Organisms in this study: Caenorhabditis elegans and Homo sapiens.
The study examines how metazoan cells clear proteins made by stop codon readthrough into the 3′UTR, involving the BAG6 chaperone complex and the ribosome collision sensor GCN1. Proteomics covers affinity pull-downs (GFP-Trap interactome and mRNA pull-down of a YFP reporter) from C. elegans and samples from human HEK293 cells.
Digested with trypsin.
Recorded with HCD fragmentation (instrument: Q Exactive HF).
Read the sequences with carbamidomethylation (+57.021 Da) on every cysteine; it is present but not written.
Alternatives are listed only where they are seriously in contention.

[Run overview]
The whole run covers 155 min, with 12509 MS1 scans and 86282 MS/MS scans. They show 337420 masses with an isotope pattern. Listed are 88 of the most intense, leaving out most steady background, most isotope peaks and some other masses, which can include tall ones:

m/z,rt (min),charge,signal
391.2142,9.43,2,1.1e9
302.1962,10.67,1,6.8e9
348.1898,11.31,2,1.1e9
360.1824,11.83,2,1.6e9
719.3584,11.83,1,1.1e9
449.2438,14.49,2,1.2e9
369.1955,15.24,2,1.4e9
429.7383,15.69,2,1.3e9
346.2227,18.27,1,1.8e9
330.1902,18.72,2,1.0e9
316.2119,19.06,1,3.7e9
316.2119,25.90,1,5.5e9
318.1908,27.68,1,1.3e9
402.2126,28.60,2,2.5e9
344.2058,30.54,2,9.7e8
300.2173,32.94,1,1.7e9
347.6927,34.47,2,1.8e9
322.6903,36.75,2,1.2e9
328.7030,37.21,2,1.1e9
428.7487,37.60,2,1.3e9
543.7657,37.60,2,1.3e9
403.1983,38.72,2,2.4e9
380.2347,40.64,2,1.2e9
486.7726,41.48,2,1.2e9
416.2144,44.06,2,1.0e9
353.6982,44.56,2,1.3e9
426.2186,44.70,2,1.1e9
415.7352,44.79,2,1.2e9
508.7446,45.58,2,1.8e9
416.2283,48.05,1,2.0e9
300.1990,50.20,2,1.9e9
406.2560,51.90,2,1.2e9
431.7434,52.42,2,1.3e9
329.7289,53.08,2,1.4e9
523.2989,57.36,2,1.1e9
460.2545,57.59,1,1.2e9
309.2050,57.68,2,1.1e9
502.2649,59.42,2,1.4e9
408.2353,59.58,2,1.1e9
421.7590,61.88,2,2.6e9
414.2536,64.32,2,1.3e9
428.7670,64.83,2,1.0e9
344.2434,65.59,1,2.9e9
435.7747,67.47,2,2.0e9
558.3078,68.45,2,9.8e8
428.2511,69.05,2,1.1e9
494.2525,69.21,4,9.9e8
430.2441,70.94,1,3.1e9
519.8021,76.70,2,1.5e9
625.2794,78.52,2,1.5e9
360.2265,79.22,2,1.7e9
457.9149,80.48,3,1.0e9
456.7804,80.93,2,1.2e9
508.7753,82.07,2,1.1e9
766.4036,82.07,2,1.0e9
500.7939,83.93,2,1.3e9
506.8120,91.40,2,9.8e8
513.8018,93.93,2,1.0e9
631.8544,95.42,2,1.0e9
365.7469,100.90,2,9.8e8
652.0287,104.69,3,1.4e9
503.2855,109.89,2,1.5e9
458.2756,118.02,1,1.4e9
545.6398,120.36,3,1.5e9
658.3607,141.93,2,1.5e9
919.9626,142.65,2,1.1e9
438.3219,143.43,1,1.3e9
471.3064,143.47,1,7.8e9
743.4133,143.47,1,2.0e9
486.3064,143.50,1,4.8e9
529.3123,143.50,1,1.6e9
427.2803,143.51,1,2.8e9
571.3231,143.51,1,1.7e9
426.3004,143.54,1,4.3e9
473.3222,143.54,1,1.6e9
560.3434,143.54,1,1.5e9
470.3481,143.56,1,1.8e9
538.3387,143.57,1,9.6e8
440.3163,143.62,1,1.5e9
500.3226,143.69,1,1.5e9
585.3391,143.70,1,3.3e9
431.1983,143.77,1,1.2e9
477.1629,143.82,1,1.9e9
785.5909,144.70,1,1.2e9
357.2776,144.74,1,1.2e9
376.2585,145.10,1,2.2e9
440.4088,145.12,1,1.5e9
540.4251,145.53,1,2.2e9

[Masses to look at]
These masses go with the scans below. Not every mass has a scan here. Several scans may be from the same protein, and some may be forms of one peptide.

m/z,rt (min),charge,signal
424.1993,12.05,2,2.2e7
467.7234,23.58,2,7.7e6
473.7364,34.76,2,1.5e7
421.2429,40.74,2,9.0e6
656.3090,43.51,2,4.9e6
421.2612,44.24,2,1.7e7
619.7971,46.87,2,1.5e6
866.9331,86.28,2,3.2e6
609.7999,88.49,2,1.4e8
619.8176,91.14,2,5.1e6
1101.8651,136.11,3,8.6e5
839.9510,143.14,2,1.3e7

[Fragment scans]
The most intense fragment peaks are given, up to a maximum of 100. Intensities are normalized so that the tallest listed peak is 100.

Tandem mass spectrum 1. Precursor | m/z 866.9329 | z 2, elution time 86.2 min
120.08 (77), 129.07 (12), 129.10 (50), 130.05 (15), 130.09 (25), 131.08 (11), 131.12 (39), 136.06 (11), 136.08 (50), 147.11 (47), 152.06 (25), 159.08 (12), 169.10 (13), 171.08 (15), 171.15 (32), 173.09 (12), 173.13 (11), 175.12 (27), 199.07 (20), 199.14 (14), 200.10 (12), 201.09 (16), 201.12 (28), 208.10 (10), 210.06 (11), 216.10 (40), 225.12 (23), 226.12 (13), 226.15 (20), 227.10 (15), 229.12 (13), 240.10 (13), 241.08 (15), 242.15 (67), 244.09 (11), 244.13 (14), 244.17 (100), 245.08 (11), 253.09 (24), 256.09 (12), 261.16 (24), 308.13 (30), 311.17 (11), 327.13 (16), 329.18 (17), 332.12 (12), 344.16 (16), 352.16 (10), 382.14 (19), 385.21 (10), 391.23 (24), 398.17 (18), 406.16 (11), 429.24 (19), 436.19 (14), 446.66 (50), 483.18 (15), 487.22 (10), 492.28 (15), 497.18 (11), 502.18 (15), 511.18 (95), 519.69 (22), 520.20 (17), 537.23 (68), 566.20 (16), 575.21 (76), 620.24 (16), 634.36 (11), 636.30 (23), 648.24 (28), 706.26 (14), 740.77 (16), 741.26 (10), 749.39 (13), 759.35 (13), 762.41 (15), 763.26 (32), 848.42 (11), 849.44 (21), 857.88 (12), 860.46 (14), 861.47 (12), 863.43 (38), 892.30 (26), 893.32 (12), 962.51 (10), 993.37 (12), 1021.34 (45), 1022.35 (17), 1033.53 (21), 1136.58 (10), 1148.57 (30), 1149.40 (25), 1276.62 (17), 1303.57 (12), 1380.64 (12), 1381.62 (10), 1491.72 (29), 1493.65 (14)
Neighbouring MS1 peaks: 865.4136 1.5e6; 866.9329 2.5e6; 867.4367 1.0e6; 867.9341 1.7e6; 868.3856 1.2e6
Call: LQSQQDAVNLVTQ[+0.9840]CK [firm]
What each peak is: 129.10 = y1-H2O | 130.09 = y1-NH3 | 147.11 = y1 | 225.12 = b2-NH3 | 242.15 = b2 | 311.17 = b3-H2O | 329.18 = b3 | 344.16 = int. QSQ | 436.19 = y3 | 537.23 = y4 | 636.30 = y5 | 749.39 = y6 | 863.43 = y7 | 962.51 = y8 | 1033.53 = y9 | 1148.57 = y10 | 1276.62 = y11 | 1491.72 = y13

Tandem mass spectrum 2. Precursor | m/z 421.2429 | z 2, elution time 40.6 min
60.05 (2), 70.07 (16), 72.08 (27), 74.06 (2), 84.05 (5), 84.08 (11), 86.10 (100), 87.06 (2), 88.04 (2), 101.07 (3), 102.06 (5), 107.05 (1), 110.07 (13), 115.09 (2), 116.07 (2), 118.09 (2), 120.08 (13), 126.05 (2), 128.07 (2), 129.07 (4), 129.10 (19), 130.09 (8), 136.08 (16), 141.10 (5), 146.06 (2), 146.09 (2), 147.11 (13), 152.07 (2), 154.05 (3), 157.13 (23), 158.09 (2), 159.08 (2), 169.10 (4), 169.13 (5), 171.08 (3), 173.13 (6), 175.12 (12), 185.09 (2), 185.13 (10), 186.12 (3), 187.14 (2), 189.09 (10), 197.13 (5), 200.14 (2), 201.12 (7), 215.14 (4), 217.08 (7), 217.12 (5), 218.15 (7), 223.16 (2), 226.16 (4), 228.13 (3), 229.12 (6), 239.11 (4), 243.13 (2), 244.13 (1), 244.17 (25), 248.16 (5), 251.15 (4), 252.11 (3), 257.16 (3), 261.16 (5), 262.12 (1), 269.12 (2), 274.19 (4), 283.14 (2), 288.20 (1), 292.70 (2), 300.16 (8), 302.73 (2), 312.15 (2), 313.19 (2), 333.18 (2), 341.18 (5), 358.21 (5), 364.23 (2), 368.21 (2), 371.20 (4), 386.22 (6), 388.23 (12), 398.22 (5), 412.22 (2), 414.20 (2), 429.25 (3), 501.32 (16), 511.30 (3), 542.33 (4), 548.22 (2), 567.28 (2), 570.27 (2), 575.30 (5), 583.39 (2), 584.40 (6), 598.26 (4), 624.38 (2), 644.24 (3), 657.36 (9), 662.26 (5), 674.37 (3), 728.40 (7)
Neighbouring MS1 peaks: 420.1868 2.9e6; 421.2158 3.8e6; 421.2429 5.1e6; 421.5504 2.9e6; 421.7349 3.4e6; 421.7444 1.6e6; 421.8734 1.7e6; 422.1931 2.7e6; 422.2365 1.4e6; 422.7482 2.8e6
Call: LADLANPK [firm]
What each peak is: 70.07 = immonium P | 84.08 = immonium K-NH3 | 86.10 = immonium L/I | 87.06 = immonium N | 88.04 = immonium D | 129.10 = y1-H2O | 130.09 = y1-NH3 | 147.11 = y1 | 157.13 = a2 | 185.13 = b2 | 226.16 = y2-H2O | 244.17 = y2 | 283.14 = int. ANP | 300.16 = b3 | 341.18 = y3-NH3 | 358.21 = y3 | 412.22 = y4-NH3 | 414.20 = int. DLAN | 429.25 = y4 | 542.33 = y5 | 657.36 = y6 | 728.40 = y7

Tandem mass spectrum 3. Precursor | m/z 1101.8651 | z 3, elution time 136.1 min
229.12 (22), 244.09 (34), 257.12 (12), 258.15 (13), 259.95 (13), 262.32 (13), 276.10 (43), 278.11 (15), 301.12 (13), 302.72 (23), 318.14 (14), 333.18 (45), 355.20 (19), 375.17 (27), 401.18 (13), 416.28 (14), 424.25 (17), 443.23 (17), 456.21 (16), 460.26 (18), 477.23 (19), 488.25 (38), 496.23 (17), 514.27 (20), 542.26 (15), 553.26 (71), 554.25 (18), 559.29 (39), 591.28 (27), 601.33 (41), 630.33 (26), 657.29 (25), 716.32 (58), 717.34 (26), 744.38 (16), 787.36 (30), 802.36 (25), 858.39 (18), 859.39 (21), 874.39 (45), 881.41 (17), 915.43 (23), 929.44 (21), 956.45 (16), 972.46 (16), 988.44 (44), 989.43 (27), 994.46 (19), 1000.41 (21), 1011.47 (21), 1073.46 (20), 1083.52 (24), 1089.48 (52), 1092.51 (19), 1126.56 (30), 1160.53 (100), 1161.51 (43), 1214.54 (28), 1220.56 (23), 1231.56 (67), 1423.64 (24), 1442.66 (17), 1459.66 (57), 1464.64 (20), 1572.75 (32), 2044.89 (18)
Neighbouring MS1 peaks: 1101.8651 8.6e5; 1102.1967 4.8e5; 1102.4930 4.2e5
Call: GAM[+15.9949]VLAANQGPIYNEGQIDLAATNSAYGYGEK as its M+1 isotope [firm]
What each peak is: 229.12 = int. ID | 244.09 = int. NE | 257.12 = int. AAN | 258.15 = y2-H2O | 276.10 = b3 | 278.11 = int. YN | 301.12 = int. NEG | 333.18 = y3 | 375.17 = b4 | 424.25 = b5-CH4SO | 460.26 = a5 | 488.25 = b5 | 496.23 = y4 | 553.26 = y5 | 559.29 = b6 | 630.33 = b7 | 716.32 = y6 | 744.38 = b8 | 787.36 = y7 | 874.39 = y8 | 929.44 = b10 | 988.44 = y9 | 1089.48 = y10 | 1160.53 = y11 | 1214.54 = y12-NH3 | 1231.56 = y12 | 1442.66 = y14-NH3 | 1459.66 = y14 | 1572.75 = y15

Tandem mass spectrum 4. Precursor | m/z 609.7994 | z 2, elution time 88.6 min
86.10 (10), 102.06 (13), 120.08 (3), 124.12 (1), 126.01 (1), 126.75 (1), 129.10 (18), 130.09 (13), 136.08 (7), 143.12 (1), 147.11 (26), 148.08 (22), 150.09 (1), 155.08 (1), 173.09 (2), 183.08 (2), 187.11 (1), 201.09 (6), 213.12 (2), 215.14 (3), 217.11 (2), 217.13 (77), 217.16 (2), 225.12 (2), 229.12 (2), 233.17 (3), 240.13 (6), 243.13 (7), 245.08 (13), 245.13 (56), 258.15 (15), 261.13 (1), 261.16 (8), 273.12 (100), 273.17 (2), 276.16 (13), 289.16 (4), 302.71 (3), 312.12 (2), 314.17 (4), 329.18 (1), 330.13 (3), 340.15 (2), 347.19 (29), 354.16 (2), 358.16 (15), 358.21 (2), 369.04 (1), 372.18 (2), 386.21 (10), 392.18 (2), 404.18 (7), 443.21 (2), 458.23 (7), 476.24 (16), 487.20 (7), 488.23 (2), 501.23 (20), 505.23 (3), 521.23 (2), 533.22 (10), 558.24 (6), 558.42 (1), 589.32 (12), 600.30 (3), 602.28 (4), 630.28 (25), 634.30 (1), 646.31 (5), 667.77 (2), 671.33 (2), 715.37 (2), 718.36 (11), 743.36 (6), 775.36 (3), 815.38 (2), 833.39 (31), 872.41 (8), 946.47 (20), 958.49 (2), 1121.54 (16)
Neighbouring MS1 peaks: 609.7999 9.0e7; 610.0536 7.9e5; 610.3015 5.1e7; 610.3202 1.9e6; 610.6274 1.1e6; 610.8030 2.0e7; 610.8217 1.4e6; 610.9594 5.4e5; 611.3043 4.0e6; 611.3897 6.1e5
Call: no reliable match

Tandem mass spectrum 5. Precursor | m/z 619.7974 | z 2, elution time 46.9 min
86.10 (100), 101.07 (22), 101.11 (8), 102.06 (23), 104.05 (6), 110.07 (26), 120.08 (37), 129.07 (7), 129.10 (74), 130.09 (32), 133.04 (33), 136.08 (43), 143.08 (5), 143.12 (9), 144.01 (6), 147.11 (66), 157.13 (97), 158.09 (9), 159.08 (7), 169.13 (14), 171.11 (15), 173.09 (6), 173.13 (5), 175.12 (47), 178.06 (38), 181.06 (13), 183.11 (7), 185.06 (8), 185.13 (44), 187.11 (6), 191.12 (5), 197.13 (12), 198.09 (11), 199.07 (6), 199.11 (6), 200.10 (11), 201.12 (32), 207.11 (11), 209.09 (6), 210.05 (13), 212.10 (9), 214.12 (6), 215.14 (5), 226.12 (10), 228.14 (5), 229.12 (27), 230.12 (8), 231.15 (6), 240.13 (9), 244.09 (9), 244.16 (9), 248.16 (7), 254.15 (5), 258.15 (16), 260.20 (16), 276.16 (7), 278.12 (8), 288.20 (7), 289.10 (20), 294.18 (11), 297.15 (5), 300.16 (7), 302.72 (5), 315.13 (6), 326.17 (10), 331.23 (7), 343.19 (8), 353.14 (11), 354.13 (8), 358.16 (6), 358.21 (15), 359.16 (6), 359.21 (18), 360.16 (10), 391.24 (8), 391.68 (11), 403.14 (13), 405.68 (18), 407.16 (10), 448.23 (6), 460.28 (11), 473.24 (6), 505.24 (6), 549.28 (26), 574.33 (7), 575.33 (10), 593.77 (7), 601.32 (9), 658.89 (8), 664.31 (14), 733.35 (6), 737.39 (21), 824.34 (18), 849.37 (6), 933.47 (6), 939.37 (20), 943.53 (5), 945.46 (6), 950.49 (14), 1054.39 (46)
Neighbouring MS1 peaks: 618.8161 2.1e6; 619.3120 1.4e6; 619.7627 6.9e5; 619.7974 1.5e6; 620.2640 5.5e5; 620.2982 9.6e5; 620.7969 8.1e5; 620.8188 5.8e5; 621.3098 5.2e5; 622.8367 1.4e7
Call: CQNVYNEAIK [firm]
What each peak is: 86.10 = immonium L/I | 101.07 = immonium Q | 101.11 = immonium K | 102.06 = immonium E | 129.10 = y1-H2O | 130.09 = y1-NH3 | 133.04 = a1 | 136.08 = immonium Y | 147.11 = y1 | 260.20 = y2 | 289.10 = b2 | 331.23 = y3 | 403.14 = b3 | 407.16 = int. YNE | 460.28 = y4 | 574.33 = y5 | 737.39 = y6 | 933.47 = y8-NH3 | 950.49 = y8
Likely also present: ALDDCDTCIR [z=2] - 175.12 = y1 | 185.13 = b2 | 288.20 = y2 | 300.16 = b3 | 448.23 = y3 | 549.28 = y4 | 664.31 = y5 | 824.34 = y6 | 939.37 = y7 | 1054.39 = y8

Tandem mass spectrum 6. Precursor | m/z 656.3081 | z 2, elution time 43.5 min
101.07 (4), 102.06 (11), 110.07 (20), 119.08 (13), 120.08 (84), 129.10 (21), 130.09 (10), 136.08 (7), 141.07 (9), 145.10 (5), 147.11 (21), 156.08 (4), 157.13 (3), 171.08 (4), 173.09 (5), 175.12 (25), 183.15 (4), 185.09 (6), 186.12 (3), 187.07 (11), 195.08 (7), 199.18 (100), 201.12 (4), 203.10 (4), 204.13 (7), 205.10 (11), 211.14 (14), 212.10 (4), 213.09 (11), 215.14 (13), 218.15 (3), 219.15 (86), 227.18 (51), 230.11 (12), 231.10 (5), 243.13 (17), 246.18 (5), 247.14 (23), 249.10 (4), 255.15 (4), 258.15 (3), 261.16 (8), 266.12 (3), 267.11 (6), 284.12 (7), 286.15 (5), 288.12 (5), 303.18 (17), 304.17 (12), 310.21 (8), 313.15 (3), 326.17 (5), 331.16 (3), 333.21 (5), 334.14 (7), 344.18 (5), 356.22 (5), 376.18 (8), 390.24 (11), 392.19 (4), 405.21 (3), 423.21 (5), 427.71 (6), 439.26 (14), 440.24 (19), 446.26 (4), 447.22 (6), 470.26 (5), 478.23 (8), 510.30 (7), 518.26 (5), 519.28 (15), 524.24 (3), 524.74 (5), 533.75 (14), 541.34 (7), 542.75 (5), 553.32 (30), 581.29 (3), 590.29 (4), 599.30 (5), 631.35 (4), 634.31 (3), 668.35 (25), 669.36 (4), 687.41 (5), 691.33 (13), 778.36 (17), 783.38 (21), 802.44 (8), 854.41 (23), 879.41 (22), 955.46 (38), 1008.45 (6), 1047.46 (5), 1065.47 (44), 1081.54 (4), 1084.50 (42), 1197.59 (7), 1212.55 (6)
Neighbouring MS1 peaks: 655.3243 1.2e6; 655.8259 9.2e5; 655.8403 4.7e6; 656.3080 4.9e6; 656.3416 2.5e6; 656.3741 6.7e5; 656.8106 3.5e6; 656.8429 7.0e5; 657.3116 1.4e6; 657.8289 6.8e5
Call: VFGETSGDEGSVK [firm]
What each peak is: 102.06 = immonium E | 120.08 = immonium F | 129.10 = y1-H2O | 130.09 = y1-NH3 | 147.11 = y1 | 219.15 = a2 | 246.18 = y2 | 247.14 = b2 | 288.12 = int. GET | 304.17 = b3 | 333.21 = y3 | 334.14 = int. FGE | 390.24 = y4 | 519.28 = y5 | 524.24 = y11-H2O^2 | 634.31 = y6 | 691.33 = y7 | 778.36 = y8 | 879.41 = y9 | 1008.45 = y10 | 1047.46 = y11-H2O | 1065.47 = y11 | 1212.55 = y12

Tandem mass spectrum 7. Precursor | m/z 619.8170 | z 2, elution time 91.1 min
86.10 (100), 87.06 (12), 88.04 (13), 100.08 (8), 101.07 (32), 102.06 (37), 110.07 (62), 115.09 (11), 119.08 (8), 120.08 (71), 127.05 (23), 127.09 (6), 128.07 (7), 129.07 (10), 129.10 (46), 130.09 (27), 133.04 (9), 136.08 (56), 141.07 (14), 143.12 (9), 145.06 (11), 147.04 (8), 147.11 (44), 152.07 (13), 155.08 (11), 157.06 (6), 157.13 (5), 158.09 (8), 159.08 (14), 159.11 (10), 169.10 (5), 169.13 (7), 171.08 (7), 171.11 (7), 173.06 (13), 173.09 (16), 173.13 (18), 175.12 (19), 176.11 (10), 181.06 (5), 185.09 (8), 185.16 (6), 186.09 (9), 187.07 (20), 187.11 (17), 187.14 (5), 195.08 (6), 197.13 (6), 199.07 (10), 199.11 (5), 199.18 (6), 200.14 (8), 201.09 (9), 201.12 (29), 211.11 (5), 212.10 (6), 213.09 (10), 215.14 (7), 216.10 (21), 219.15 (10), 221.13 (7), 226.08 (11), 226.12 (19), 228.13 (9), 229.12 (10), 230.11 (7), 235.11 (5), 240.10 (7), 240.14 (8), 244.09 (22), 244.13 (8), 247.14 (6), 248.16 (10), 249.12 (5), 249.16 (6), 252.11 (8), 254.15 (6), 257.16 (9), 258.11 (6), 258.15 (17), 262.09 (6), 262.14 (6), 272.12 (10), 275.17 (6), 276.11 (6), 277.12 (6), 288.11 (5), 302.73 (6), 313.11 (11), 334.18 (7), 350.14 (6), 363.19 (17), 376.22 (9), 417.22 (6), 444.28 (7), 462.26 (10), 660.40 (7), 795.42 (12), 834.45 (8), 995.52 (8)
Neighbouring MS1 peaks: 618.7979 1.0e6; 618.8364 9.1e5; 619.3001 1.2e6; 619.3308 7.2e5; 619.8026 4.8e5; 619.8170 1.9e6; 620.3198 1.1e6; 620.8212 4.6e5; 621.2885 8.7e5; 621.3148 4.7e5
Call: NESISFVVTDK [firm]
What each peak is: 86.10 = immonium L/I | 87.06 = a1 | 88.04 = immonium D | 102.06 = immonium E | 120.08 = immonium F | 129.10 = y1-H2O | 130.09 = y1-NH3 | 147.11 = y1 | 216.10 = a2 | 226.08 = b2-H2O | 244.09 = b2 | 244.13 = y2-H2O | 262.14 = y2 | 313.11 = b3-H2O | 334.18 = int. SFV | 363.19 = y3 | 462.26 = y4 | 795.42 = y7

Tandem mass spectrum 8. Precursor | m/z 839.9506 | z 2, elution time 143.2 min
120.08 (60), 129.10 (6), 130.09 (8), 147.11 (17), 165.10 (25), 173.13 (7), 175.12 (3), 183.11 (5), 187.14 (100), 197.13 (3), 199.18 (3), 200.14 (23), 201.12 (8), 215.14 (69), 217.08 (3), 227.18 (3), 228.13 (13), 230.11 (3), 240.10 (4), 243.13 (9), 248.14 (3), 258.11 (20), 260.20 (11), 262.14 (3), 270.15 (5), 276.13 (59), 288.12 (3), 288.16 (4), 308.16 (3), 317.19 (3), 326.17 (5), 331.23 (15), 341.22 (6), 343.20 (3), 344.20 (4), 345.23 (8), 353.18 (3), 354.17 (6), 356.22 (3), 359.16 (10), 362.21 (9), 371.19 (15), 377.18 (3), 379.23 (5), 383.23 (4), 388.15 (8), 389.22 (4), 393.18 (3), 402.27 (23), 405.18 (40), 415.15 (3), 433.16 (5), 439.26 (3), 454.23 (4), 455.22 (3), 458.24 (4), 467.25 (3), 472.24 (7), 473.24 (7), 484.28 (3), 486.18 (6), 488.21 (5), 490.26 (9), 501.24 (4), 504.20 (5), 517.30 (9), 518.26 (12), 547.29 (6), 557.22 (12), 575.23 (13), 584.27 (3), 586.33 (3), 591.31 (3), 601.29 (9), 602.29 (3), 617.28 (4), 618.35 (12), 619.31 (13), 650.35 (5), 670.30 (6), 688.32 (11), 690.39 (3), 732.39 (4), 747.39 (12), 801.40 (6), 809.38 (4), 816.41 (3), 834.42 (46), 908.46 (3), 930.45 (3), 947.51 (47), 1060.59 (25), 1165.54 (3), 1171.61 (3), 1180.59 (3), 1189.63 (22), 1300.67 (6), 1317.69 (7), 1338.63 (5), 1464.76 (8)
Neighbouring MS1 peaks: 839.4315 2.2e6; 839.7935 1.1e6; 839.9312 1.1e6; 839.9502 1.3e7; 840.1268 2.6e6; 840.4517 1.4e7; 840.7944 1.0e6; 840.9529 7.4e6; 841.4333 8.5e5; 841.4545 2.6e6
Call: TIFQEIISETDAAIK [firm]
What each peak is: 120.08 = immonium F | 129.10 = y1-H2O | 130.09 = y1-NH3 | 147.11 = y1 | 173.13 = int. IS-CO | 183.11 = int. IS-H2O | 187.14 = a2 | 197.13 = b2-H2O | 199.18 = int. II-CO | 201.12 = int. IS | 215.14 = b2 | 217.08 = int. SE | 227.18 = int. II | 230.11 = int. QE-CO | 240.10 = int. QE-H2O | 243.13 = int. EI | 248.14 = int. FQ-CO | 258.11 = int. QE | 260.20 = y2 | 276.13 = int. FQ | 288.12 = int. TDA | 331.23 = y3 | 344.20 = b3-H2O | 353.18 = int. QEI-H2O | 356.22 = int. EII | 362.21 = b3 | 371.19 = int. QEI | 389.22 = int. IFQ | 402.27 = y4 | 405.18 = int. FQE | 433.16 = int. SETD | 473.24 = b4-NH3 | 484.28 = int. QEII | 490.26 = b4 | 517.30 = y5 | 518.26 = int. IFQE | 591.31 = a5 | 602.29 = b5-NH3 | 618.35 = y6 | 619.31 = b5 | 650.35 = y12-H2O^2 | 732.39 = b6 | 747.39 = y7 | 816.41 = y8-H2O | 834.42 = y8 | 947.51 = y9 | 1060.59 = y10 | 1171.61 = y11-H2O | 1189.63 = y11 | 1300.67 = y12-NH3 | 1317.69 = y12 | 1464.76 = y13

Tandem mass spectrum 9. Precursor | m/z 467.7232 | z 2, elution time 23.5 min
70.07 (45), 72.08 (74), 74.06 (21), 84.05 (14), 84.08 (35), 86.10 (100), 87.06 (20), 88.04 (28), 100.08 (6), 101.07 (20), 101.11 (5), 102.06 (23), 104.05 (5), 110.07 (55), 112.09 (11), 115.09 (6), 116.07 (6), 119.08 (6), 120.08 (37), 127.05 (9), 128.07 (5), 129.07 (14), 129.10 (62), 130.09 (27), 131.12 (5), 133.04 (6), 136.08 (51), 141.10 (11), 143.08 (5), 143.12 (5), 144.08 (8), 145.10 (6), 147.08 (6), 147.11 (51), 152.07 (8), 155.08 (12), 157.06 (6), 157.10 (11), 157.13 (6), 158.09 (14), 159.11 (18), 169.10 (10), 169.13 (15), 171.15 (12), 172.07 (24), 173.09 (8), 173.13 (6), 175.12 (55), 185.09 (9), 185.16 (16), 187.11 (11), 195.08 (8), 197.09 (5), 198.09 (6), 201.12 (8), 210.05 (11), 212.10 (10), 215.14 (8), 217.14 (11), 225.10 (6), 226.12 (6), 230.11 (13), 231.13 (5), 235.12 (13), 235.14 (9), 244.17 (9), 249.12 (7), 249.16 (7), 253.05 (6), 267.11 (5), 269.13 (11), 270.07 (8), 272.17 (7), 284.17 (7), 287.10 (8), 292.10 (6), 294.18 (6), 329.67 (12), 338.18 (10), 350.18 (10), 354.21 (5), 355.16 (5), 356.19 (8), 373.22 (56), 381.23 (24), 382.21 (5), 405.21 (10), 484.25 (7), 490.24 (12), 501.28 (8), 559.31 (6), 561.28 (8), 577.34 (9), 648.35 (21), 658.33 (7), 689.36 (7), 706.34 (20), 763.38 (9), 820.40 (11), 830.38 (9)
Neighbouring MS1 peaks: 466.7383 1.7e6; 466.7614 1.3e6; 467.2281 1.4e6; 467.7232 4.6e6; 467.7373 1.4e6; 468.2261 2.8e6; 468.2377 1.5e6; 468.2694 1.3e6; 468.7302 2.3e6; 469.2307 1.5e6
Call: NGDFQPTR [firm]
What each peak is: 70.07 = immonium P | 74.06 = immonium T | 84.05 = immonium Q-NH3 | 87.06 = a1 | 88.04 = immonium D | 101.07 = immonium Q | 112.09 = immonium R-NH3 | 120.08 = immonium F | 144.08 = a2 | 158.09 = y1-NH3 | 172.07 = b2 | 175.12 = y1 | 270.07 = b3-NH3 | 287.10 = b3 | 356.19 = y3-NH3 | 373.22 = y3 | 484.25 = y4-NH3 | 501.28 = y4 | 648.35 = y5 | 763.38 = y6 | 820.40 = y7

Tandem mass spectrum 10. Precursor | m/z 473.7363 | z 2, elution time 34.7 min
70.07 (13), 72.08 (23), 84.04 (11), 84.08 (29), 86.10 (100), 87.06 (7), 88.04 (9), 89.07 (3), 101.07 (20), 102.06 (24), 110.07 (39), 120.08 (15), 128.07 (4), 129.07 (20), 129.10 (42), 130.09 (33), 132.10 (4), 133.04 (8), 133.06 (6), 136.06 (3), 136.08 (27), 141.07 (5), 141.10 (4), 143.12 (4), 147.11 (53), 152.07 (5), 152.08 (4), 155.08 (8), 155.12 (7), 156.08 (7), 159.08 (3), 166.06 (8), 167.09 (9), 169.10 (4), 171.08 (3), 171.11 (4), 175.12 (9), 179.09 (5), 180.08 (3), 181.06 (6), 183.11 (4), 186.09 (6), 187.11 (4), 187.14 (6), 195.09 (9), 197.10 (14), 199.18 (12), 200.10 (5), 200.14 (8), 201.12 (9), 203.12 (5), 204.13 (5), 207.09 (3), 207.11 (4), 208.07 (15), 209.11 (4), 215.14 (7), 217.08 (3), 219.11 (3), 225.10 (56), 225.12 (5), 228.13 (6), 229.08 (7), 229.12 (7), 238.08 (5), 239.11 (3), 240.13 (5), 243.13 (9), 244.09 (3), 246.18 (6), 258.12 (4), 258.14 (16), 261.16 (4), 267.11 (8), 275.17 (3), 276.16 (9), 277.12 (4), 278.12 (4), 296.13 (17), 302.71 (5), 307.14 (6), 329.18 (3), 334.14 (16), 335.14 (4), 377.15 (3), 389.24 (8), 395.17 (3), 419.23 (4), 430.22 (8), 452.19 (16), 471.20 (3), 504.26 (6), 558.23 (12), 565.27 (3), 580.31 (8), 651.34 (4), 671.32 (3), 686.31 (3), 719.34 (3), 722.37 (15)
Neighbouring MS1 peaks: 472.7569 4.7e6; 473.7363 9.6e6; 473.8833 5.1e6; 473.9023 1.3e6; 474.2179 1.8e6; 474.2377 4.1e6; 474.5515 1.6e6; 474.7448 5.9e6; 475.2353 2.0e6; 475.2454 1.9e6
Call: SHAFDLEK [firm]
What each peak is: 84.04 = immonium E-H2O | 84.08 = immonium K-NH3 | 86.10 = immonium L/I | 88.04 = immonium D | 102.06 = immonium E | 110.07 = immonium H | 120.08 = immonium F | 129.10 = y1-H2O | 130.09 = y1-NH3 | 147.11 = y1 | 197.10 = a2 | 207.09 = b2-H2O | 225.10 = b2 | 258.14 = y2-H2O | 276.16 = y2 | 296.13 = b3 | 334.14 = int. AFD | 389.24 = y3 | 430.22 = y7^2 | 471.20 = int. HAFD | 504.26 = y4 | 558.23 = b5 | 651.34 = y5 | 671.32 = b6 | 722.37 = y6

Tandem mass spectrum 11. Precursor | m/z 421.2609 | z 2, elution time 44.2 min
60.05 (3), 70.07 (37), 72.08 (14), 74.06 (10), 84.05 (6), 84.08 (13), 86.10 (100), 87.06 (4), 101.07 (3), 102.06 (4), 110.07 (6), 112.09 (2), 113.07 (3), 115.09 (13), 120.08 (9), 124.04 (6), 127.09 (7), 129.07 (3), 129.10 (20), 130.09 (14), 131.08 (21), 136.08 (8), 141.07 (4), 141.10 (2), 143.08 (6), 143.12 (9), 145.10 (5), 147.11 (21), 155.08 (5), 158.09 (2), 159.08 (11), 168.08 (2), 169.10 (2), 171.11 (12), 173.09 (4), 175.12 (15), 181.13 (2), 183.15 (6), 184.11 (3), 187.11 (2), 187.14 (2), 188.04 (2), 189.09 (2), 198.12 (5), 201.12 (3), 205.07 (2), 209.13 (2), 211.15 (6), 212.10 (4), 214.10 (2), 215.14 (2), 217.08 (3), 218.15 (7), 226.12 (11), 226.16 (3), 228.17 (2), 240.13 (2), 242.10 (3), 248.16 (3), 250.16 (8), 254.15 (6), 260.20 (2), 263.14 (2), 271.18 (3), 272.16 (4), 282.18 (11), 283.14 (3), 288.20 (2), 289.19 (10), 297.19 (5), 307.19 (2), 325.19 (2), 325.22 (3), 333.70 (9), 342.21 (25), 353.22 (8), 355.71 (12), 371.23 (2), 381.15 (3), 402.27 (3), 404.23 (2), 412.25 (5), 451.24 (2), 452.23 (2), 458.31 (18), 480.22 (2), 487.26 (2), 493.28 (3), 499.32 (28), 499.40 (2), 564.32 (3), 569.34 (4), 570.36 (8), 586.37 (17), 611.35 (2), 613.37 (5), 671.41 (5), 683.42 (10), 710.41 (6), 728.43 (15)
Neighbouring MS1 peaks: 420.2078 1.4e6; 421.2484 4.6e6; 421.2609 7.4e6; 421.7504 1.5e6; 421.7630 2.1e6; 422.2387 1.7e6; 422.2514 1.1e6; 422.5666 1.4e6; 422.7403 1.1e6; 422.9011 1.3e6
Call: LGTAPLAAK [firm]
What each peak is: 70.07 = immonium P | 74.06 = immonium T | 84.08 = immonium K-NH3 | 86.10 = immonium L/I | 115.09 = int. AA-CO | 129.10 = y1-H2O | 130.09 = y1-NH3 | 131.08 = int. GT-CO | 141.07 = int. GT-H2O | 141.10 = int. AP-CO | 143.08 = int. AA | 143.12 = a2 | 145.10 = int. TA-CO | 147.11 = y1 | 155.08 = int. TA-H2O | 159.08 = int. GT | 169.10 = int. AP | 171.11 = b2 | 173.09 = int. TA | 183.15 = int. PL-CO | 201.12 = y2-NH3 | 211.15 = int. PL | 218.15 = y2 | 250.16 = y5^2 | 254.15 = b3-H2O | 271.18 = y3-H2O | 272.16 = b3 | 282.18 = int. APL | 289.19 = y3 | 325.19 = b4-H2O | 353.22 = int. APLA | 355.71 = y8-H2O^2 | 402.27 = y4 | 412.25 = prec-H2O^2 | 499.32 = y5 | 570.36 = y6 | 671.41 = y7 | 710.41 = y8-H2O | 728.43 = y8

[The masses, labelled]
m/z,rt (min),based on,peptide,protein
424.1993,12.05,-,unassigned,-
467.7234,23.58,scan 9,NGDFQPTR,rpn-10
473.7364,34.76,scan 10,SHAFDLEK,aph-2
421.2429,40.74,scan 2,LADLANPK,ppw-1
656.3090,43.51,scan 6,VFGETSGDEGSVK,algn-13
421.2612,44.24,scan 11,LGTAPLAAK,ppw-1
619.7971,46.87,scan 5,CQNVYNEAIK,a variant or close relative of ppw-1
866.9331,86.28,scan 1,LQSQQDAVNLVTQ[+0.9840]CK,rpn-10
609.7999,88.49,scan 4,unassigned,-
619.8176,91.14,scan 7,NESISFVVTDK,ppw-1
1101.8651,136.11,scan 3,GAM[+15.9949]VLAANQGPIYNEGQIDLAATNSAYGYGEK as its M+1 isotope,ppw-1
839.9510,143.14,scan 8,TIFQEIISETDAAIK,spig-9

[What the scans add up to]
- Scans 1 and 9: 2 peptides of 26S proteasome non-ATPase regulatory subunit 4 (rpn-10, O61742). These scans cover residues 18-40 of its 346 residues.
- Scans 2, 3, 5, 7 and 11: 5 peptides of Piwi domain-containing protein (ppw-1, Q86NJ8) or of its close relatives.